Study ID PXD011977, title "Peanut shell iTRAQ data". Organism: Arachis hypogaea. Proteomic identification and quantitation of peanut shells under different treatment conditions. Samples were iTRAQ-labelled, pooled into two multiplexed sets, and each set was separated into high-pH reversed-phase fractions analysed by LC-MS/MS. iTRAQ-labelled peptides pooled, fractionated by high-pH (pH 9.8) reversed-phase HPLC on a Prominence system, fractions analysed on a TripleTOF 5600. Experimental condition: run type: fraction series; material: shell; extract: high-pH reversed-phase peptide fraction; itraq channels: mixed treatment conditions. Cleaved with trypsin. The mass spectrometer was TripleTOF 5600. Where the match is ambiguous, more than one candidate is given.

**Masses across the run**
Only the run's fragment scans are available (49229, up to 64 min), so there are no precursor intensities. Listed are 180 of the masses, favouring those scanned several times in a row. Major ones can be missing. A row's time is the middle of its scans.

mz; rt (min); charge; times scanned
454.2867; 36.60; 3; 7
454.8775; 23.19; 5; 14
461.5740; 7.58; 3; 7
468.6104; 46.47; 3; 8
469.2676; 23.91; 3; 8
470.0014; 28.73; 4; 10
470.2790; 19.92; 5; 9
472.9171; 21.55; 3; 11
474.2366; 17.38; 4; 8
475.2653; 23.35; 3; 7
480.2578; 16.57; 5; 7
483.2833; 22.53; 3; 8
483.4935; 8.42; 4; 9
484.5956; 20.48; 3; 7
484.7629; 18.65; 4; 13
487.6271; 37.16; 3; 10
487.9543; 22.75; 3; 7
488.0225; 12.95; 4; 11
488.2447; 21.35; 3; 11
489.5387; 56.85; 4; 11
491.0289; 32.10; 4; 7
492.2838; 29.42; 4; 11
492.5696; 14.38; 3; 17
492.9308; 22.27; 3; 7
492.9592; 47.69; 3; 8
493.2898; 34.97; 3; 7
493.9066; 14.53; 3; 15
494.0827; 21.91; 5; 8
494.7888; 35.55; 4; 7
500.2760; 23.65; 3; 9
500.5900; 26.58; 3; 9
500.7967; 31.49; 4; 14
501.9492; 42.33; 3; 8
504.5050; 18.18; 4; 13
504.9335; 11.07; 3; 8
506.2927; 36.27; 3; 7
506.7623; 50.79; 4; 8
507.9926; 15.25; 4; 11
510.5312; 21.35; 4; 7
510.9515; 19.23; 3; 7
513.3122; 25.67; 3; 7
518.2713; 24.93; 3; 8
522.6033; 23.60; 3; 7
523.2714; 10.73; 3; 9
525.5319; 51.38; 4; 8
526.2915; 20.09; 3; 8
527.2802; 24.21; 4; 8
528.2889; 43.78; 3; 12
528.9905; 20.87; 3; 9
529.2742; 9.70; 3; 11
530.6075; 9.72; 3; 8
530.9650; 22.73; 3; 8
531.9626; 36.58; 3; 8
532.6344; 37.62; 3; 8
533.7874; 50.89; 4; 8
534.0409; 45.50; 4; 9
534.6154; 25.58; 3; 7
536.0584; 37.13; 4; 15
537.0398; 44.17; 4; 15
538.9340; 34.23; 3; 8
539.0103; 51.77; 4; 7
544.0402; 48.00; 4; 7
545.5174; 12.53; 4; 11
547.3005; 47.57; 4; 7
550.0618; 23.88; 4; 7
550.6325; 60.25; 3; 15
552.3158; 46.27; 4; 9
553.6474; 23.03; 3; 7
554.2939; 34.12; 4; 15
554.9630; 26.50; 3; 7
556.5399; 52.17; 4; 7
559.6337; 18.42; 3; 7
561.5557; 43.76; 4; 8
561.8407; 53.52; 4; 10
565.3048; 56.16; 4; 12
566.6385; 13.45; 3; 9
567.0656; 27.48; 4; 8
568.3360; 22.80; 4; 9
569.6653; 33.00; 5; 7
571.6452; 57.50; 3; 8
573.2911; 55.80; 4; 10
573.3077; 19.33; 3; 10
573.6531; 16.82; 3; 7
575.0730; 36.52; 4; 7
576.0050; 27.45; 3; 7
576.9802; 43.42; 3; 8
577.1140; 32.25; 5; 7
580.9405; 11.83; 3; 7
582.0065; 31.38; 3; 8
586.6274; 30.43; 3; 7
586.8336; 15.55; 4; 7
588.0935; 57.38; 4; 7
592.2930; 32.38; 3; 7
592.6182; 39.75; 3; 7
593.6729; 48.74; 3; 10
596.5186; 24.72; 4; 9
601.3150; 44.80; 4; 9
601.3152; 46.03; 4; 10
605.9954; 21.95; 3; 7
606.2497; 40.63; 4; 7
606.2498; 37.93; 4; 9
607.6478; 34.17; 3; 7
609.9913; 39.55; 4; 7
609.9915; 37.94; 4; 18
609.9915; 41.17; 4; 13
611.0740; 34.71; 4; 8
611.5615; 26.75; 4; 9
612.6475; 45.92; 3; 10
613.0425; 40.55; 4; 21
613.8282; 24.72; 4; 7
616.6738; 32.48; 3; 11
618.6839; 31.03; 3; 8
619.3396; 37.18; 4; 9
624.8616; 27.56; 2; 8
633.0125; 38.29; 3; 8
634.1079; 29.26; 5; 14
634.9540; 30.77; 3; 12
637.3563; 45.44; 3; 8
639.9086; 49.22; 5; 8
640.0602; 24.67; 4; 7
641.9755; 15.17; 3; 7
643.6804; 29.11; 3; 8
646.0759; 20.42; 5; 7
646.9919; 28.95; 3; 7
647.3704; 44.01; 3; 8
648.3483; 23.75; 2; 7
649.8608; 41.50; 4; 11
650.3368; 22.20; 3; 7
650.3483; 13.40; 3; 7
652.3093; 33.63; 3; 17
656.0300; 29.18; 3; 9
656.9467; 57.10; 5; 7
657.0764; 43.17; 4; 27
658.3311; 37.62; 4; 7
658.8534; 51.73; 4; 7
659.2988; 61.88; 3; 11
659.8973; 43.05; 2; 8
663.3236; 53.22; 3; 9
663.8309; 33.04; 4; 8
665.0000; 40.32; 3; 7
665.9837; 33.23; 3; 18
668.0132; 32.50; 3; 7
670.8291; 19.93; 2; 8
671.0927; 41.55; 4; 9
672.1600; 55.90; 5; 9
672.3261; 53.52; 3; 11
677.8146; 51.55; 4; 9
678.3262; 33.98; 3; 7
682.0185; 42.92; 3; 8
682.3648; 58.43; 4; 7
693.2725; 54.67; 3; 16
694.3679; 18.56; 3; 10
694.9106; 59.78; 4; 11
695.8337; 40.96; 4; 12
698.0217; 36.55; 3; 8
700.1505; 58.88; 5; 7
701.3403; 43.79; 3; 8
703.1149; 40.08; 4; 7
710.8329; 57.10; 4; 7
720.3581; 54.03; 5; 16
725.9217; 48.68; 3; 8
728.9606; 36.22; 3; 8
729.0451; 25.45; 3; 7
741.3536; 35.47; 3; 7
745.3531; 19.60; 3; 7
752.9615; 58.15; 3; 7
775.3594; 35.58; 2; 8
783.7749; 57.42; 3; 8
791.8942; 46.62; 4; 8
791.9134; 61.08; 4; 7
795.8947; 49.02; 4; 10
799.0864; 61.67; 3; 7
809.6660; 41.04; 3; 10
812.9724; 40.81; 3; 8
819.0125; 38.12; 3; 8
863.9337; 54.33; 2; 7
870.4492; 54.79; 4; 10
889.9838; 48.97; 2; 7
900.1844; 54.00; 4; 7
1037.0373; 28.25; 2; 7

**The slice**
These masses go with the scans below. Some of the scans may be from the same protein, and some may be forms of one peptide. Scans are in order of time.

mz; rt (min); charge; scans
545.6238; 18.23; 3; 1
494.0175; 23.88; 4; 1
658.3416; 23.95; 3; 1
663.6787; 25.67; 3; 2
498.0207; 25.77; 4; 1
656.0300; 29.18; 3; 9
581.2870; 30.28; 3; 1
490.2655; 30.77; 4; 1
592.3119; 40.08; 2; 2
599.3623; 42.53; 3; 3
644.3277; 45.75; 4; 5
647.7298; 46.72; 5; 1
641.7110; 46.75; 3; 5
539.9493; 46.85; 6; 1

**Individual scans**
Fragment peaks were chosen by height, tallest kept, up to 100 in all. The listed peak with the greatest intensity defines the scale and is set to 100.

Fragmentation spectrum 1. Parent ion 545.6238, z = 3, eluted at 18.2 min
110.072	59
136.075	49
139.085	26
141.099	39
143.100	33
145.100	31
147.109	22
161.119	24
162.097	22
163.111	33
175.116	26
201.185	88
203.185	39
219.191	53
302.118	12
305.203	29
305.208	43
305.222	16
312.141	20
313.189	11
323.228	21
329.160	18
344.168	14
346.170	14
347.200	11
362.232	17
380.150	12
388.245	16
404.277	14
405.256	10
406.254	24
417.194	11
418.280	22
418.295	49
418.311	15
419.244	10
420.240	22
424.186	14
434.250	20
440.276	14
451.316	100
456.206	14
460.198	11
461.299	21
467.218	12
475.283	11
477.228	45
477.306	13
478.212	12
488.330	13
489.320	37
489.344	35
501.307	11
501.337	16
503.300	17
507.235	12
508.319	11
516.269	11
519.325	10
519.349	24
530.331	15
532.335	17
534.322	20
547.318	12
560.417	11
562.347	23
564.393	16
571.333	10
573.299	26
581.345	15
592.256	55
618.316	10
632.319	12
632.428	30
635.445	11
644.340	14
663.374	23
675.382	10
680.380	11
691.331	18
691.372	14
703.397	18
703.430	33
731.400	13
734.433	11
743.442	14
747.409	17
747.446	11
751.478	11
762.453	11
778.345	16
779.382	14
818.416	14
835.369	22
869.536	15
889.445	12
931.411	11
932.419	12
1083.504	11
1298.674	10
Matched peaks:
175.116 y1 +R
346.170 y4 +GGG
477.228 y5 +M
592.256 y6 +D
691.331 y7 +V
778.345 y8 +S
835.369 y9 +G
932.419 y10 +P
418.295 b1 +(+304.21)-I
489.344 b2 +A
703.430 b4 +VD
329.160 y4-NH3
460.198 y5-NH3
560.417 a3
305.208 whole tag
Ranking:
#1 (+304.21)-IAVDPGSVDMGGGR (confident, 99%)
From: DEAD-box ATP-dependent RNA helicase (Ahy_B07g088496, A0A444YEL8)
Probably mixed in: (+304.21)-TIILASSAGQVNR [z=3] - b2 519.349, y5 573.299, b3 632.428, y6 644.340, y8 818.416, y9 889.445

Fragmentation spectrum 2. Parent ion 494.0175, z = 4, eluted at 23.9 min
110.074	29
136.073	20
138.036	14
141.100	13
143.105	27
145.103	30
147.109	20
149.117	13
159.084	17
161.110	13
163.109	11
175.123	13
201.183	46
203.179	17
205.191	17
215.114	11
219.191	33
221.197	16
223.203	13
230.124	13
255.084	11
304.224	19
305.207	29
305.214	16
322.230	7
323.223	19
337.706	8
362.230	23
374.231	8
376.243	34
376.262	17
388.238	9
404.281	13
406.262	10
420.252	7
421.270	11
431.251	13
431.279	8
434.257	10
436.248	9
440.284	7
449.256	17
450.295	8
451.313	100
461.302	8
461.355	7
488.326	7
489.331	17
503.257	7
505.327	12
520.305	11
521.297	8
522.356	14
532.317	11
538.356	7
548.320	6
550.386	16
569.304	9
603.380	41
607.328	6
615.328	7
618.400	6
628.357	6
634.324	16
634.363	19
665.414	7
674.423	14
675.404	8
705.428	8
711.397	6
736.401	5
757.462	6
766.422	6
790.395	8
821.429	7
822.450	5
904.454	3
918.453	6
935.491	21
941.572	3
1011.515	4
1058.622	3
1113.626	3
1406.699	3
Matched peaks:
451.313 y1 +K(+304.21)
550.386 y2 +V
665.414 y3 +D
376.243 b1 +(+304.21)-A
489.331 b2 +L
603.380 b3 +N
674.423 b4 +A
821.429 b5 +M(+15.99)
935.491 b6 +N
790.395 y11-H2O(2+)
918.453 b6-NH3
1113.626 b8-CH4SO
1406.699 b10-NH3
461.355 a2
305.214 whole tag
Ranking:
#1 (+304.21)-ALNAM(+15.99)NLEMDVK(+304.21) (probable, 95%)
From: 3-hydroxyisobutyryl-CoA hydrolase (Ahy_A03g014327, A0A445DXE5)

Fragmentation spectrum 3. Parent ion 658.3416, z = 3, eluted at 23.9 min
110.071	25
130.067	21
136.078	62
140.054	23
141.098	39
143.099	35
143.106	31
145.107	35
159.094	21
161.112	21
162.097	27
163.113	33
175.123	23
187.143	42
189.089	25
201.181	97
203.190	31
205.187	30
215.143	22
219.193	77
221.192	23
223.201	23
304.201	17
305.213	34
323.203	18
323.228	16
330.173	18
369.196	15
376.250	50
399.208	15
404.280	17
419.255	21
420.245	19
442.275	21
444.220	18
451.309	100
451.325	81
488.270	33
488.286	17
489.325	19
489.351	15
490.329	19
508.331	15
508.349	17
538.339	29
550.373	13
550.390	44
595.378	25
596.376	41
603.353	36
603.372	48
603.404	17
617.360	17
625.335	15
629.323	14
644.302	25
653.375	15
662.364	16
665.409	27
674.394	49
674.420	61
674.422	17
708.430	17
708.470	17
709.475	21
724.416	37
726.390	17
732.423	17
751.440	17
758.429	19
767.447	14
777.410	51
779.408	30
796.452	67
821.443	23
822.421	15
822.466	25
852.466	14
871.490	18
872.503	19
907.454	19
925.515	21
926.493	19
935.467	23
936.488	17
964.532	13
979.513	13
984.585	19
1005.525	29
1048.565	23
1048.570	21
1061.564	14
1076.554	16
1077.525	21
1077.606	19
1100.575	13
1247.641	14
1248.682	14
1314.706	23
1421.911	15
Same neutral mass as scan 2, at another charge and at about the same time. Recurring here: that scan's b1, b2, b3, b4, b5, y2 and y3.
Matched peaks:
451.325 y1 +K(+304.21)
550.390 y2 +V
665.409 y3 +D
796.452 y4 +M
925.515 y5 +E
376.250 b1 +(+304.21)-A
489.325 b2 +L
603.372 b3 +N
674.420 b4 +A
821.443 b5 +M(+15.99)
935.467 b6 +N
1048.570 b7 +L
779.408 y4-NH3
907.454 y5-H2O
871.490 b6-CH4SO
984.585 b7-CH4SO
305.213 whole tag
872.503 b6-CH4SO+i
Ranking:
#1 (+304.21)-ALNAM(+15.99)NLEMDVK(+304.21) (confident, 99%)
From: 3-hydroxyisobutyryl-CoA hydrolase (Ahy_A03g014327, A0A445DXE5)

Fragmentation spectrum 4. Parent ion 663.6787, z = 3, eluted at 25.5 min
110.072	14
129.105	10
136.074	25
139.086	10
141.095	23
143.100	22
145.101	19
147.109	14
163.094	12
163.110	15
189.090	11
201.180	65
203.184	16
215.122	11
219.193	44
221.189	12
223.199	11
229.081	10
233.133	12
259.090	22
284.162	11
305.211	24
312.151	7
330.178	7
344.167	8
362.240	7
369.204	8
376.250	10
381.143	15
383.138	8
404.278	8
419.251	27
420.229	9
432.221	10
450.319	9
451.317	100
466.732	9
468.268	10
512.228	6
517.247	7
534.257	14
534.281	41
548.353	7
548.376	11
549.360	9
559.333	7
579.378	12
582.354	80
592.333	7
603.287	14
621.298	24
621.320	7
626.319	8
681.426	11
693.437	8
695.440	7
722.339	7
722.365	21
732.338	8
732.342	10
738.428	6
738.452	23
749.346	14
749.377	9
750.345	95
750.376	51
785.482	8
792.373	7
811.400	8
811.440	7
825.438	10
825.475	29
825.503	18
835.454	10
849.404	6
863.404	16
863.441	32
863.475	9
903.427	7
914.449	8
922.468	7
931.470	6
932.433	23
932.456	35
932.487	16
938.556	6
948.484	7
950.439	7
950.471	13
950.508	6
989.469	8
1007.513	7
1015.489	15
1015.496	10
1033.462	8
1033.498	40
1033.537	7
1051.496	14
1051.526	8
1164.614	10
Matched peaks:
451.317 y1 +K(+304.21)
582.354 y2 +M
681.426 y3 +V
738.452 y4 +G
825.475 y5 +S
938.556 y6 +L
419.251 b1 +(+304.21)-N
534.281 b2 +D
621.320 b3 +S
750.345 b4 +E
863.441 b5 +L
950.471 b6 +S
1051.526 b7 +T
1164.614 b8 +L
517.247 b2-NH3
603.287 b3-H2O
732.342 b4-H2O
932.456 b6-H2O
1033.498 b7-H2O
722.365 a4
835.454 a5
922.468 a6
305.211 whole tag
Ranking:
#1 (+304.21)-NDSELSTLSGVMK(+304.21) (confident, 99%)
From: 3-hydroxyisobutyryl-CoA hydrolase (Ahy_A03g014327, A0A445DXE5)

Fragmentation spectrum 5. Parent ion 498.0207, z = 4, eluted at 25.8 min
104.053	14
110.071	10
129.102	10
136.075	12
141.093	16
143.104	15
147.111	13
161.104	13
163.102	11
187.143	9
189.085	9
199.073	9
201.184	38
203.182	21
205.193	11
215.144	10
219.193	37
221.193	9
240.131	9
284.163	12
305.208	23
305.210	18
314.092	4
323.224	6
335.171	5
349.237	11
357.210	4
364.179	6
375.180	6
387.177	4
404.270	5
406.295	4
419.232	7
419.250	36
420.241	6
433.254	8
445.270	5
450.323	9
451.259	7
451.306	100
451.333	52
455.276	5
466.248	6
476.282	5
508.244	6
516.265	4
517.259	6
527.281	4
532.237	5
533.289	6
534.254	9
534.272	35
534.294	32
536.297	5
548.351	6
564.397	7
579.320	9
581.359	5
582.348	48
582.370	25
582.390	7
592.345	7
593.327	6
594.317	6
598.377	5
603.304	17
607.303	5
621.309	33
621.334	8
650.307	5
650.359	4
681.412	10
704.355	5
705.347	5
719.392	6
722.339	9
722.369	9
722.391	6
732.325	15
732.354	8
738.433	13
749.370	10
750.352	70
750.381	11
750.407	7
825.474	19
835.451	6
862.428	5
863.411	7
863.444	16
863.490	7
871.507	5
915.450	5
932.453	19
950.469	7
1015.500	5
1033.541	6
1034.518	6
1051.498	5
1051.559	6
The same neutral mass as scan 4, at another charge and at about the same time. Shared peaks include that scan's b3, b4, b5, b6, y1, y2, y3 and y5.
Matched peaks:
451.306 y1 +K(+304.21)
582.348 y2 +M
681.412 y3 +V
738.433 y4 +G
825.474 y5 +S
419.250 b1 +(+304.21)-N
534.272 b2 +D
621.309 b3 +S
750.352 b4 +E
863.444 b5 +L
950.469 b6 +S
1051.498 b7 +T
719.392 y11-H2O(2+)
516.265 b2-H2O
517.259 b2-NH3
603.304 b3-H2O
732.354 b4-H2O
932.453 b6-H2O
593.327 a3
357.210 int(LSGV)
104.053 imm M
305.208 whole tag
Ranking:
#1 (+304.21)-NDSELSTLSGVMK(+304.21) (confident, 99%)
From: 3-hydroxyisobutyryl-CoA hydrolase (Ahy_A03g014327, A0A445DXE5)

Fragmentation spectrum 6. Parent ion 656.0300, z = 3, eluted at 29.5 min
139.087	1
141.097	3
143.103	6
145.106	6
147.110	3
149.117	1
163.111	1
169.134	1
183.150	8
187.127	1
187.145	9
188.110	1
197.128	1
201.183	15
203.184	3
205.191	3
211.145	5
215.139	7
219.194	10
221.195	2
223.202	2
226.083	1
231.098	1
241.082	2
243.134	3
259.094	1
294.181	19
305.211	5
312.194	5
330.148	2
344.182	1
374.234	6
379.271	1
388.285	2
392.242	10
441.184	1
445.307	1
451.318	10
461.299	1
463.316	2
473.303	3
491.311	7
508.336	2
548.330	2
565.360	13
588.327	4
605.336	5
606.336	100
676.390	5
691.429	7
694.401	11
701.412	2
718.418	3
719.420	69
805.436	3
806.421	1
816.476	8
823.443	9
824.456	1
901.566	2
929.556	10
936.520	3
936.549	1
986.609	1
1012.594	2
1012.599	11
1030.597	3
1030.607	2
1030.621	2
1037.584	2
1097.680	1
Matched peaks:
451.318 y1 +K(+304.21)
565.360 y2 +N
694.401 y3 +E
823.443 y4 +E
936.520 y5 +L
1037.584 y6 +T
392.242 b1 +(+304.21)-S
491.311 b2 +V
606.336 b3 +D
719.420 b4 +L
816.476 b5 +P
929.556 b6 +L
1030.607 b7 +T
548.330 y2-NH3
676.390 y3-H2O
805.436 y4-H2O
806.421 y4-NH3
473.303 b2-H2O
588.327 b3-H2O
701.412 b4-H2O
1012.599 b7-H2O
463.316 a2
691.429 a4
901.566 a6
183.150 int(LP-CO)
187.145 int(LT-CO)
197.128 int(LT-H2O)
211.145 int(LP)
215.139 int(LT)
231.098 int(EE-CO)
241.082 int(EE-H2O)
243.134 int(LE)
259.094 int(EE)
294.181 int(PLT-H2O)
312.194 int(PLT)
344.182 int(TLE)
305.211 whole tag
824.456 y4+i
Ranking:
#1 (+304.21)-SVDLPLTLEENK(+304.21) (confident, 99%)
From: Tyrosinase copper-binding domain-containing protein (Ahy_A03g011634, A0A445DRA1)

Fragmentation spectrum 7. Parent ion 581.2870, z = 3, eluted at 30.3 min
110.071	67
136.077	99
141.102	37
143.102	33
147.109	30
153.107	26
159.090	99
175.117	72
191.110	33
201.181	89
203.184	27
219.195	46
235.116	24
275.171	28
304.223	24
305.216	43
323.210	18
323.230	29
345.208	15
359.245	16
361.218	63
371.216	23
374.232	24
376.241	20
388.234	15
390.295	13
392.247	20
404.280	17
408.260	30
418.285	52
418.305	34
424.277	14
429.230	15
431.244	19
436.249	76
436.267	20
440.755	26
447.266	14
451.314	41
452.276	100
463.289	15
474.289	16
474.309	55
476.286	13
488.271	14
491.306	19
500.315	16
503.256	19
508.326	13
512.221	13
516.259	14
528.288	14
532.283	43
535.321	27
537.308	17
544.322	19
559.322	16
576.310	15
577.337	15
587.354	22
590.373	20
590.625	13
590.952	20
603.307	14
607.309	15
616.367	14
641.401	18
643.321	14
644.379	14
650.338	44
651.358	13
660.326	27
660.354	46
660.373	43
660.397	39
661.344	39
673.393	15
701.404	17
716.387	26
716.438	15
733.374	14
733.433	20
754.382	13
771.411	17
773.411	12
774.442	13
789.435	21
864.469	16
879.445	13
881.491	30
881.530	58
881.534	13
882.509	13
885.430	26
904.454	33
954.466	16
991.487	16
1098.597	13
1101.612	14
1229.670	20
Matched peaks:
175.117 y1 +R
361.218 y3 +SV
474.309 y4 +I
660.373 y5 +W
789.435 y6 +E
904.454 y7 +D
991.487 y8 +S
436.249 b1 +(+304.21)-M
535.321 b2 +V
650.338 b3 +D
771.411 y6-H2O
733.374 b4-H2O
408.260 a1
159.090 imm W
305.216 whole tag
Ranking:
#1 (+304.21)-MVDTSDEWISVR (confident, 99%)
From: beta-ketoacyl-[acyl-carrier-protein] synthase III (KASIII-1, D8KXZ1)

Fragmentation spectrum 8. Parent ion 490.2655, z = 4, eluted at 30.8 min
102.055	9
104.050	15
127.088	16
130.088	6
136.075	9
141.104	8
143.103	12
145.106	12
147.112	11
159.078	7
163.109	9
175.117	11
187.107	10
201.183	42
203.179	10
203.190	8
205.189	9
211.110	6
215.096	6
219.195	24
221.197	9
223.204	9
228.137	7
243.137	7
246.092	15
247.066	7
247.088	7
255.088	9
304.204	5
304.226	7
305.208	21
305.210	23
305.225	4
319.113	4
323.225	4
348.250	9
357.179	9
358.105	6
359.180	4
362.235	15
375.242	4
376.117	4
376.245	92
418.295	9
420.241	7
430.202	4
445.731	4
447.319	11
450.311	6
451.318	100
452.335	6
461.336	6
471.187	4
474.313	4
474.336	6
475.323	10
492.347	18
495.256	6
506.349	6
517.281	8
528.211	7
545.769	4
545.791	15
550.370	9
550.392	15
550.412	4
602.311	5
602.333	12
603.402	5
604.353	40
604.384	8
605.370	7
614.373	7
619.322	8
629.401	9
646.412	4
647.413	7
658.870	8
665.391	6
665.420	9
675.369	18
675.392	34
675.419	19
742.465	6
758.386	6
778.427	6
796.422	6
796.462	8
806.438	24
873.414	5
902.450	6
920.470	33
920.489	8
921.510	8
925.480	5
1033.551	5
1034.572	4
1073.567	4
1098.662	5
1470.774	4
Relative to scan 3, this peptide measures about 14.97 Da lighter. Shared peaks include scan 3's b1, y1, y2, y3 and y4. Moved by the same mass: that scan's b6 to 920.489.
Matched peaks:
451.318 y1 +K(+304.21)
550.392 y2 +V
665.420 y3 +D
796.462 y4 +M
925.480 y5 +E
376.245 b1 +(+304.21)-A
604.353 b3 +LN(+0.98)
675.392 b4 +A
806.438 b5 +M
920.489 b6 +N
1033.551 b7 +L
647.413 y3-H2O
778.427 y4-H2O
902.450 b6-H2O
348.250 a1
461.336 a2
357.179 int(NLE)
358.105 int(EMD-H2O)
359.180 int(MNL)
376.117 int(EMD)
102.055 imm E
104.050 imm M
305.210 whole tag
1034.572 b7+i
Ranking:
#1 (+304.21)-ALN(+0.98)AMNLEMDVK(+304.21) (confident, 98%)
From: 3-hydroxyisobutyryl-CoA hydrolase (Ahy_A03g014327, A0A445DXE5)

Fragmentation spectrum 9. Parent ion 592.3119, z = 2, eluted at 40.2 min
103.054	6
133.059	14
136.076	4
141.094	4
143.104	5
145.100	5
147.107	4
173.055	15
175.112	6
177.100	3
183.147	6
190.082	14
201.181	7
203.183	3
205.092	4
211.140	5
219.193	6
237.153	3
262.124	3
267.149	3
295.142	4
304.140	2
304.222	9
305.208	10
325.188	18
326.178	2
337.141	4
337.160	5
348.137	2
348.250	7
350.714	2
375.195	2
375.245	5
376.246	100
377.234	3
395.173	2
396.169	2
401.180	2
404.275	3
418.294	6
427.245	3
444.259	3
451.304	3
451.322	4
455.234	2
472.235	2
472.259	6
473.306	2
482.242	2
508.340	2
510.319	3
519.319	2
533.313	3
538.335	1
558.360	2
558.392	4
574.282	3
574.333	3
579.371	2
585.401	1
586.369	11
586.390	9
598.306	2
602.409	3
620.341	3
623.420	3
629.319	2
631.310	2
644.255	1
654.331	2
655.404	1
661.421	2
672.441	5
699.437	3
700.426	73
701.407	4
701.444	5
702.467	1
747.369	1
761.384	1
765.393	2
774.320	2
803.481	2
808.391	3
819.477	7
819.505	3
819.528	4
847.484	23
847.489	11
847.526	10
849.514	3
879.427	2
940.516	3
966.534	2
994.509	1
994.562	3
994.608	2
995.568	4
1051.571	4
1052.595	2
Matched peaks:
133.059 y1 +N
190.082 y2 +G
337.141 y3 +F
808.391 y7
376.246 b1 +(+304.21)-A
473.306 b2 +P
586.390 b3 +L
700.426 b4 +N
847.489 b5 +F
994.562 b6 +F
1051.571 b7 +G
173.055 y2-NH3
348.250 a1
558.392 a3
819.505 a5
177.100 int(FG-CO)
183.147 int(PL-CO)
205.092 int(FG)
211.140 int(PL)
267.149 int(FF-CO)
295.142 int(FF)
325.188 int(PLN)
375.195 int(LNF)
305.208 whole tag
995.568 b6+i
Ranking:
#1 (+304.21)-APLNFFGN (confident, 99%)
From: Tyrosinase copper-binding domain-containing protein (Ahy_A03g011634, A0A445DRA1)

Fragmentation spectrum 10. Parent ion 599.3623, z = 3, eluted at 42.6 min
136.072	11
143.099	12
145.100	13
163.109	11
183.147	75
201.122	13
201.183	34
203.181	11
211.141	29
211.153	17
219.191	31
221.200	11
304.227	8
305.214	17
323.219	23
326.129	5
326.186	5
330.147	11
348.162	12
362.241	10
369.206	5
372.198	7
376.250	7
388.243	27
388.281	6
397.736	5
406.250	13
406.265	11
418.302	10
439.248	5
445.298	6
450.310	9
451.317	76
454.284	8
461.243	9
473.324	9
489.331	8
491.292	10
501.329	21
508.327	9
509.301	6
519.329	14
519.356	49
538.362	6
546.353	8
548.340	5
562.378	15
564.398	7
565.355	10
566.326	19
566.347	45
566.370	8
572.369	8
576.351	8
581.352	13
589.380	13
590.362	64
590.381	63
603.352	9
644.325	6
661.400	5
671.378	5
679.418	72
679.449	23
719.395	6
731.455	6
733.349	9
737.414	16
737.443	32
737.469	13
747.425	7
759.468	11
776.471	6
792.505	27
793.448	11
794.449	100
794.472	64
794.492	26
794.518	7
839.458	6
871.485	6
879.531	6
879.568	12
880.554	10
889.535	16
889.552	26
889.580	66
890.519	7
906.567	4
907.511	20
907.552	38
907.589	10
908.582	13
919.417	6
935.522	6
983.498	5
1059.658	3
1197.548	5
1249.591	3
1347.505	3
Matched peaks:
451.317 y1 +K(+304.21)
566.347 y2 +D
679.418 y3 +I
792.505 y4 +I
889.580 y5 +P
445.298 y5(2+)
1059.658 y7 +GI
406.265 b1 +(+304.21)-T
519.356 b2 +L
590.381 b3 +A
737.443 b4 +F
794.472 b5 +G
907.552 b6 +I
548.340 y2-H2O
661.400 y3-H2O
388.243 y4-NH3(2+)
501.329 b2-H2O
572.369 b3-H2O
776.471 b5-H2O
889.552 b6-H2O
562.378 a3
879.568 a6
439.248 int(PIID)
305.214 whole tag
Ranking:
#1 (+304.21)-TLAFGIPIIDK(+304.21) (confident, 99%)
From: DEAD-box ATP-dependent RNA helicase (Ahy_B07g088496, A0A444YEL8)

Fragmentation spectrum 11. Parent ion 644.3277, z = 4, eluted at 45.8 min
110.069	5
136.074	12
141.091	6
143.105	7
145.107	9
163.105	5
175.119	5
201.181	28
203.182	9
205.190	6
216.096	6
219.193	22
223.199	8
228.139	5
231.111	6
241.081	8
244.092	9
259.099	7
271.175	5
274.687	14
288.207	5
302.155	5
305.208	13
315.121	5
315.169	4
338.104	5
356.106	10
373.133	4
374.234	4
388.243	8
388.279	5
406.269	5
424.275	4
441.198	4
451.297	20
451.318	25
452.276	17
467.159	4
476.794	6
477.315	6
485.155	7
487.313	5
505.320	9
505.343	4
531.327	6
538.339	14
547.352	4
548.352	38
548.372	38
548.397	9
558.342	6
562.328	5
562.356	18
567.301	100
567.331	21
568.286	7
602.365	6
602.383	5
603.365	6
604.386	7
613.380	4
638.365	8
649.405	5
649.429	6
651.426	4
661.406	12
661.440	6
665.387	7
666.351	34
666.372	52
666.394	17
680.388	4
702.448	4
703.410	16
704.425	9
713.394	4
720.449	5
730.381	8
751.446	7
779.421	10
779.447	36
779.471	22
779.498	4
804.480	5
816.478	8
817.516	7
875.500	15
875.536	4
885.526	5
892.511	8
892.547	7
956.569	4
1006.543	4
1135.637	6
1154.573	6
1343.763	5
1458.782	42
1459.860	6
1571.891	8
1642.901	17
Matched peaks:
451.318 y1 +K(+304.21)
548.372 y2 +P
274.687 y2(2+)
649.429 y3 +T
720.449 y4 +A
452.276 b1 +(+304.21)-F
567.301 b2 +D
666.372 b3 +V
779.471 b4 +L
892.547 b5 +L
1135.637 b7 +NE
531.327 y2-NH3
702.448 y4-H2O
703.410 y4-NH3
424.275 a1
638.365 a3
373.133 int(NEE)
305.208 whole tag
704.425 y4-NH3+i
Ranking:
#1 (+304.21)-FDVLLNEEEDAQFATPK(+304.21) (confident, 99%)
From: Tyrosinase copper-binding domain-containing protein (Ahy_A03g011634, A0A445DRA1)

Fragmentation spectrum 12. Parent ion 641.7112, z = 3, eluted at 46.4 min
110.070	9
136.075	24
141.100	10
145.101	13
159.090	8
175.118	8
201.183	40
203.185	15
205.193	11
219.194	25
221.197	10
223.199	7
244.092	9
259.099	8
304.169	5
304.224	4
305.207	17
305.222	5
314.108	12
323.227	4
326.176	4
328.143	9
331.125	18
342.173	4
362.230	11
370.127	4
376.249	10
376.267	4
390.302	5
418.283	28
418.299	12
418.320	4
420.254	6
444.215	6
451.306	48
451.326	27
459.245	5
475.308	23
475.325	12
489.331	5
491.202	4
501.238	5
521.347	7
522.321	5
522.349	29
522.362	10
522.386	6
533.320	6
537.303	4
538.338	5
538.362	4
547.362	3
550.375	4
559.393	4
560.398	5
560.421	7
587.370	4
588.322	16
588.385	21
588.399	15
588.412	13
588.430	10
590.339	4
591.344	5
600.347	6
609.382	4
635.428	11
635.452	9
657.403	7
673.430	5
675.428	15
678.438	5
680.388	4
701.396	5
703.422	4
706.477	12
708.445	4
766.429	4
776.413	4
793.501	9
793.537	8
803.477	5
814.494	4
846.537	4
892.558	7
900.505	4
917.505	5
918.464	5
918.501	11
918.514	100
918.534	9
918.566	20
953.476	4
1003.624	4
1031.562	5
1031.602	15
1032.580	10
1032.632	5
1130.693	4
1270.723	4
Matched peaks:
451.326 y1 +K(+304.21)
522.349 y2 +A
635.428 y3 +L
706.477 y4 +A
793.501 y5 +S
892.558 y6 +V
418.299 b1 +(+304.21)-L
475.325 b2 +G
588.399 b3 +I
675.428 b4 +S
803.477 b5 +Q
918.514 b6 +D
1031.602 b7 +I
1130.693 b8 +V
657.403 b4-H2O
900.505 b6-H2O
1270.723 b10-H2O
390.302 a1
560.398 a3
331.125 int(SQD)
305.207 whole tag
Ranking:
#1 (+304.21)-LGISQDIVSALAK(+304.21) (confident, 99%)
From: DEAD-box ATP-dependent RNA helicase (Ahy_B07g088496, A0A444YEL8)

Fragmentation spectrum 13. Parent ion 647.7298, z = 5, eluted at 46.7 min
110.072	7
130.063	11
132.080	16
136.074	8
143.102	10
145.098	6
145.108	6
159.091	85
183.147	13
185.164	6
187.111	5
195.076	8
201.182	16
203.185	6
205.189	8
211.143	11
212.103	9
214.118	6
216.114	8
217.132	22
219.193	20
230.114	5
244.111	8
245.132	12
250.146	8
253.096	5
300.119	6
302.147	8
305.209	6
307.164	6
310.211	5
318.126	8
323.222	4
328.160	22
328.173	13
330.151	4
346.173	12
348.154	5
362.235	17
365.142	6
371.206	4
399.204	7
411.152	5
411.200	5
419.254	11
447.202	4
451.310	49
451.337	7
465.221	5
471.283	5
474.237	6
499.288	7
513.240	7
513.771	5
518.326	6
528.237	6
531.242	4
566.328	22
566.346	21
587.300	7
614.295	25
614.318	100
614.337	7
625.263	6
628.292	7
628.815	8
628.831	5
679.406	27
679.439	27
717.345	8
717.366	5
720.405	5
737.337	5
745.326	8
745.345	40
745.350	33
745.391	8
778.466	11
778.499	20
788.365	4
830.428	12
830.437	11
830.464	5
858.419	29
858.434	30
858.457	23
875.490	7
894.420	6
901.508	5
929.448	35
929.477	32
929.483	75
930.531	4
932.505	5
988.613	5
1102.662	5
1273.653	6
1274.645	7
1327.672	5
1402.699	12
Matched peaks:
451.310 y1 +K(+304.21)
566.346 y2 +D
679.439 y3 +I
778.499 y4 +V
988.613 y6 +PL
1102.662 y7 +N
362.235 b1 +(+304.21)-G
499.288 b2 +H
250.146 b2(2+)
614.318 b3 +D
745.350 b4 +M
858.434 b5 +L
929.483 b6 +A
513.771 b7(2+) +P
587.300 b8(2+) +F
1274.645 b9 +T
1402.699 b11 +AG
628.831 b9-H2O(2+)
1327.672 b10-H2O
471.283 a2
717.366 a4
830.437 a5
183.147 int(PL-CO)
211.143 int(PL)
212.103 int(NP)
214.118 int(VN)
216.114 int(GW-CO)
217.132 int(ML-CO)
230.114 int(QT)
244.111 int(GW)
245.132 int(ML)
300.119 int(TTD-H2O)
310.211 int(PLV)
318.126 int(TTD)
328.160 int(PFT-H2O)
346.173 int(PFT)
474.237 int(PFTAG)
110.072 imm H
159.091 imm W
305.209 whole tag
Ranking:
#1 (+304.21)-GHDMLAPFTAGWQTTDVNPLVIDK(+304.21) (confident, 99%)
From: Uncharacterized protein (Ahy_B03g067675, A0A445A7Q0)

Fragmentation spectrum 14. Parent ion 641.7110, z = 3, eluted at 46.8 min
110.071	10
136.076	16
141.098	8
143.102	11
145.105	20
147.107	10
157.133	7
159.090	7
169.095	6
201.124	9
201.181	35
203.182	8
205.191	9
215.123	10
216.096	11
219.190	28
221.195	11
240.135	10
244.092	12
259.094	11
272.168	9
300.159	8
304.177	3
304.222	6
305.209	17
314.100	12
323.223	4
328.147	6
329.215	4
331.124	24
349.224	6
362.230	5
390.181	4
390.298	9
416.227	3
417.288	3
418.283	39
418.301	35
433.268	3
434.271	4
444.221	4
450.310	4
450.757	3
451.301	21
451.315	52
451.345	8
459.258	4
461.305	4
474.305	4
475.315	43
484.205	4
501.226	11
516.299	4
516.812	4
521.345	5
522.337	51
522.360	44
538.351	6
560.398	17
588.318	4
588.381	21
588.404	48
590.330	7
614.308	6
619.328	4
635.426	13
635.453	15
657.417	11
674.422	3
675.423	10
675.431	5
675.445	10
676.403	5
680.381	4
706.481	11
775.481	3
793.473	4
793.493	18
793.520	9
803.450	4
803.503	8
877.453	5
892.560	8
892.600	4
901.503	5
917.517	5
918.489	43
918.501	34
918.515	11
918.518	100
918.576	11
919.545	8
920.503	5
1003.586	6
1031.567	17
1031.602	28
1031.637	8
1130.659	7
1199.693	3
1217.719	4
The same precursor as scan 12 and at about the same time. Recurring here: that scan's b4, b6, b7, y1, y2, y3, y4 and y6.
Matched peaks:
451.315 y1 +K(+304.21)
522.360 y2 +A
635.426 y3 +L
706.481 y4 +A
793.520 y5 +S
892.560 y6 +V
418.301 b1 +(+304.21)-L
475.315 b2 +G
588.404 b3 +I
675.431 b4 +S
803.503 b5 +Q
918.518 b6 +D
1031.602 b7 +I
1130.659 b8 +V
1217.719 b9 +S
775.481 y5-H2O
657.417 b4-H2O
901.503 b6-NH3
1199.693 b9-H2O
390.298 a1
560.398 a3
331.124 int(SQD)
305.209 whole tag
Ranking:
#1 (+304.21)-LGISQDIVSALAK(+304.21) (confident, 99%)
From: DEAD-box ATP-dependent RNA helicase (Ahy_B07g088496, A0A444YEL8)

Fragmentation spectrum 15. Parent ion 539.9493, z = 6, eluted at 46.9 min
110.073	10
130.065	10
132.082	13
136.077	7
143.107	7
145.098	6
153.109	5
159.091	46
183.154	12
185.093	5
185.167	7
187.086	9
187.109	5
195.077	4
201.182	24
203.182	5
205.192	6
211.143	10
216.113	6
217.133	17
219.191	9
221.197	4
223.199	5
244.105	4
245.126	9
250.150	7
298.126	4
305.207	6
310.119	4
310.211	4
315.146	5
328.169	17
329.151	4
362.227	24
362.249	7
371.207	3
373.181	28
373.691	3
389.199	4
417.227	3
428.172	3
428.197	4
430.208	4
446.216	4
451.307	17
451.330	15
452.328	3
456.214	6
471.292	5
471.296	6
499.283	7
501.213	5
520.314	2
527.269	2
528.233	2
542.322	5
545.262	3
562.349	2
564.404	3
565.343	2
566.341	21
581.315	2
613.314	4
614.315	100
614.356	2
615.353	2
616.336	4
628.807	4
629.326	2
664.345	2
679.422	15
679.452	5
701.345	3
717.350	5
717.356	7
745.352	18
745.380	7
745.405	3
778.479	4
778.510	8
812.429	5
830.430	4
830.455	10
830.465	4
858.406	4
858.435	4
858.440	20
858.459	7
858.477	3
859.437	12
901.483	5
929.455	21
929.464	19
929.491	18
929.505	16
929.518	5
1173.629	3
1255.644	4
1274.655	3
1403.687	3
Same neutral mass as scan 13, at another charge and at about the same time. Shared peaks include scan 13's b3, b4, b5, b6, b9, y1, y2 and y4.
Matched peaks:
451.307 y1 +K(+304.21)
566.341 y2 +D
679.422 y3 +I
778.510 y4 +V
362.227 b1 +(+304.21)-G
499.283 b2 +H
250.150 b2(2+)
614.315 b3 +D
745.352 b4 +M
373.181 b4(2+)
858.440 b5 +L
929.491 b6 +A
1173.629 b8 +PF
1274.655 b9 +T
628.807 b9-H2O(2+)
664.345 b10-H2O(2+)
471.296 a2
717.356 a4
830.455 a5
901.483 a6
211.143 int(PL)
216.113 int(GW-CO)
217.133 int(ML-CO)
244.105 int(GW)
245.126 int(ML)
310.211 int(PLV)
315.146 int(WQ)
110.073 imm H
159.091 imm W
305.207 whole tag
859.437 b5+i
Ranking:
#1 (+304.21)-GHDMLAPFTAGWQTTDVNPLVIDK(+304.21) (confident, 99%)
From: Uncharacterized protein (Ahy_B03g067675, A0A445A7Q0)

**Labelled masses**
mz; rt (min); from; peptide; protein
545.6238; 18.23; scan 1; (+304.21)-IAVDPGSVDMGGGR; DEAD-box ATP-dependent RNA helicase (A0A444YEL8)
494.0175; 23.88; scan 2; (+304.21)-ALNAM(+15.99)NLEMDVK(+304.21); 3-hydroxyisobutyryl-CoA hydrolase (A0A445DXE5)
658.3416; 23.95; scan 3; (+304.21)-ALNAM(+15.99)NLEMDVK(+304.21); 3-hydroxyisobutyryl-CoA hydrolase (A0A445DXE5)
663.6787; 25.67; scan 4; (+304.21)-NDSELSTLSGVMK(+304.21); 3-hydroxyisobutyryl-CoA hydrolase (A0A445DXE5)
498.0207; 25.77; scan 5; (+304.21)-NDSELSTLSGVMK(+304.21); 3-hydroxyisobutyryl-CoA hydrolase (A0A445DXE5)
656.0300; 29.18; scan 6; (+304.21)-SVDLPLTLEENK(+304.21); Tyrosinase copper-binding domain-containing protein (A0A445DRA1)
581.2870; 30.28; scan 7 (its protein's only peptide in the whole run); (+304.21)-MVDTSDEWISVR; KASIII-1 (rests on one peptide)
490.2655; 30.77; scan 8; (+304.21)-ALN(+0.98)AMNLEMDVK(+304.21); 3-hydroxyisobutyryl-CoA hydrolase (A0A445DXE5)
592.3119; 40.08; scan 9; (+304.21)-APLNFFGN; Tyrosinase copper-binding domain-containing protein (A0A445DRA1)
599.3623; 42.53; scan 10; (+304.21)-TLAFGIPIIDK(+304.21); DEAD-box ATP-dependent RNA helicase (A0A444YEL8)
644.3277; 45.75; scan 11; (+304.21)-FDVLLNEEEDAQFATPK(+304.21); Tyrosinase copper-binding domain-containing protein (A0A445DRA1)
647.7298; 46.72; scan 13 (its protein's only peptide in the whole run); (+304.21)-GHDMLAPFTAGWQTTDVNPLVIDK(+304.21); Uncharacterized protein (A0A445A7Q0) (rests on one peptide)
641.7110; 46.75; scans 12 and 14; (+304.21)-LGISQDIVSALAK(+304.21); DEAD-box ATP-dependent RNA helicase (A0A444YEL8)
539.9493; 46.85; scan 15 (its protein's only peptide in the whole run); (+304.21)-GHDMLAPFTAGWQTTDVNPLVIDK(+304.21); Uncharacterized protein (A0A445A7Q0) (rests on one peptide)

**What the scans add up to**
- Scans 1, 10, 12 and 14: 3 peptides of DEAD-box ATP-dependent RNA helicase (Ahy_B07g088496, A0A444YEL8). These scans cover residues 108-120, 154-164 and 527-540 of its 683 residues.
- Scans 2, 3, 4, 5 and 8: 2 peptides of 3-hydroxyisobutyryl-CoA hydrolase (Ahy_A03g014327, A0A445DXE5). These scans cover residues 73-84 and 381-393 of its 454 residues.
- Scans 6, 9 and 11: 3 peptides of Tyrosinase copper-binding domain-containing protein (Ahy_A03g011634, A0A445DRA1). These scans cover residues 288-295, 436-447 and 486-502 of its 571 residues.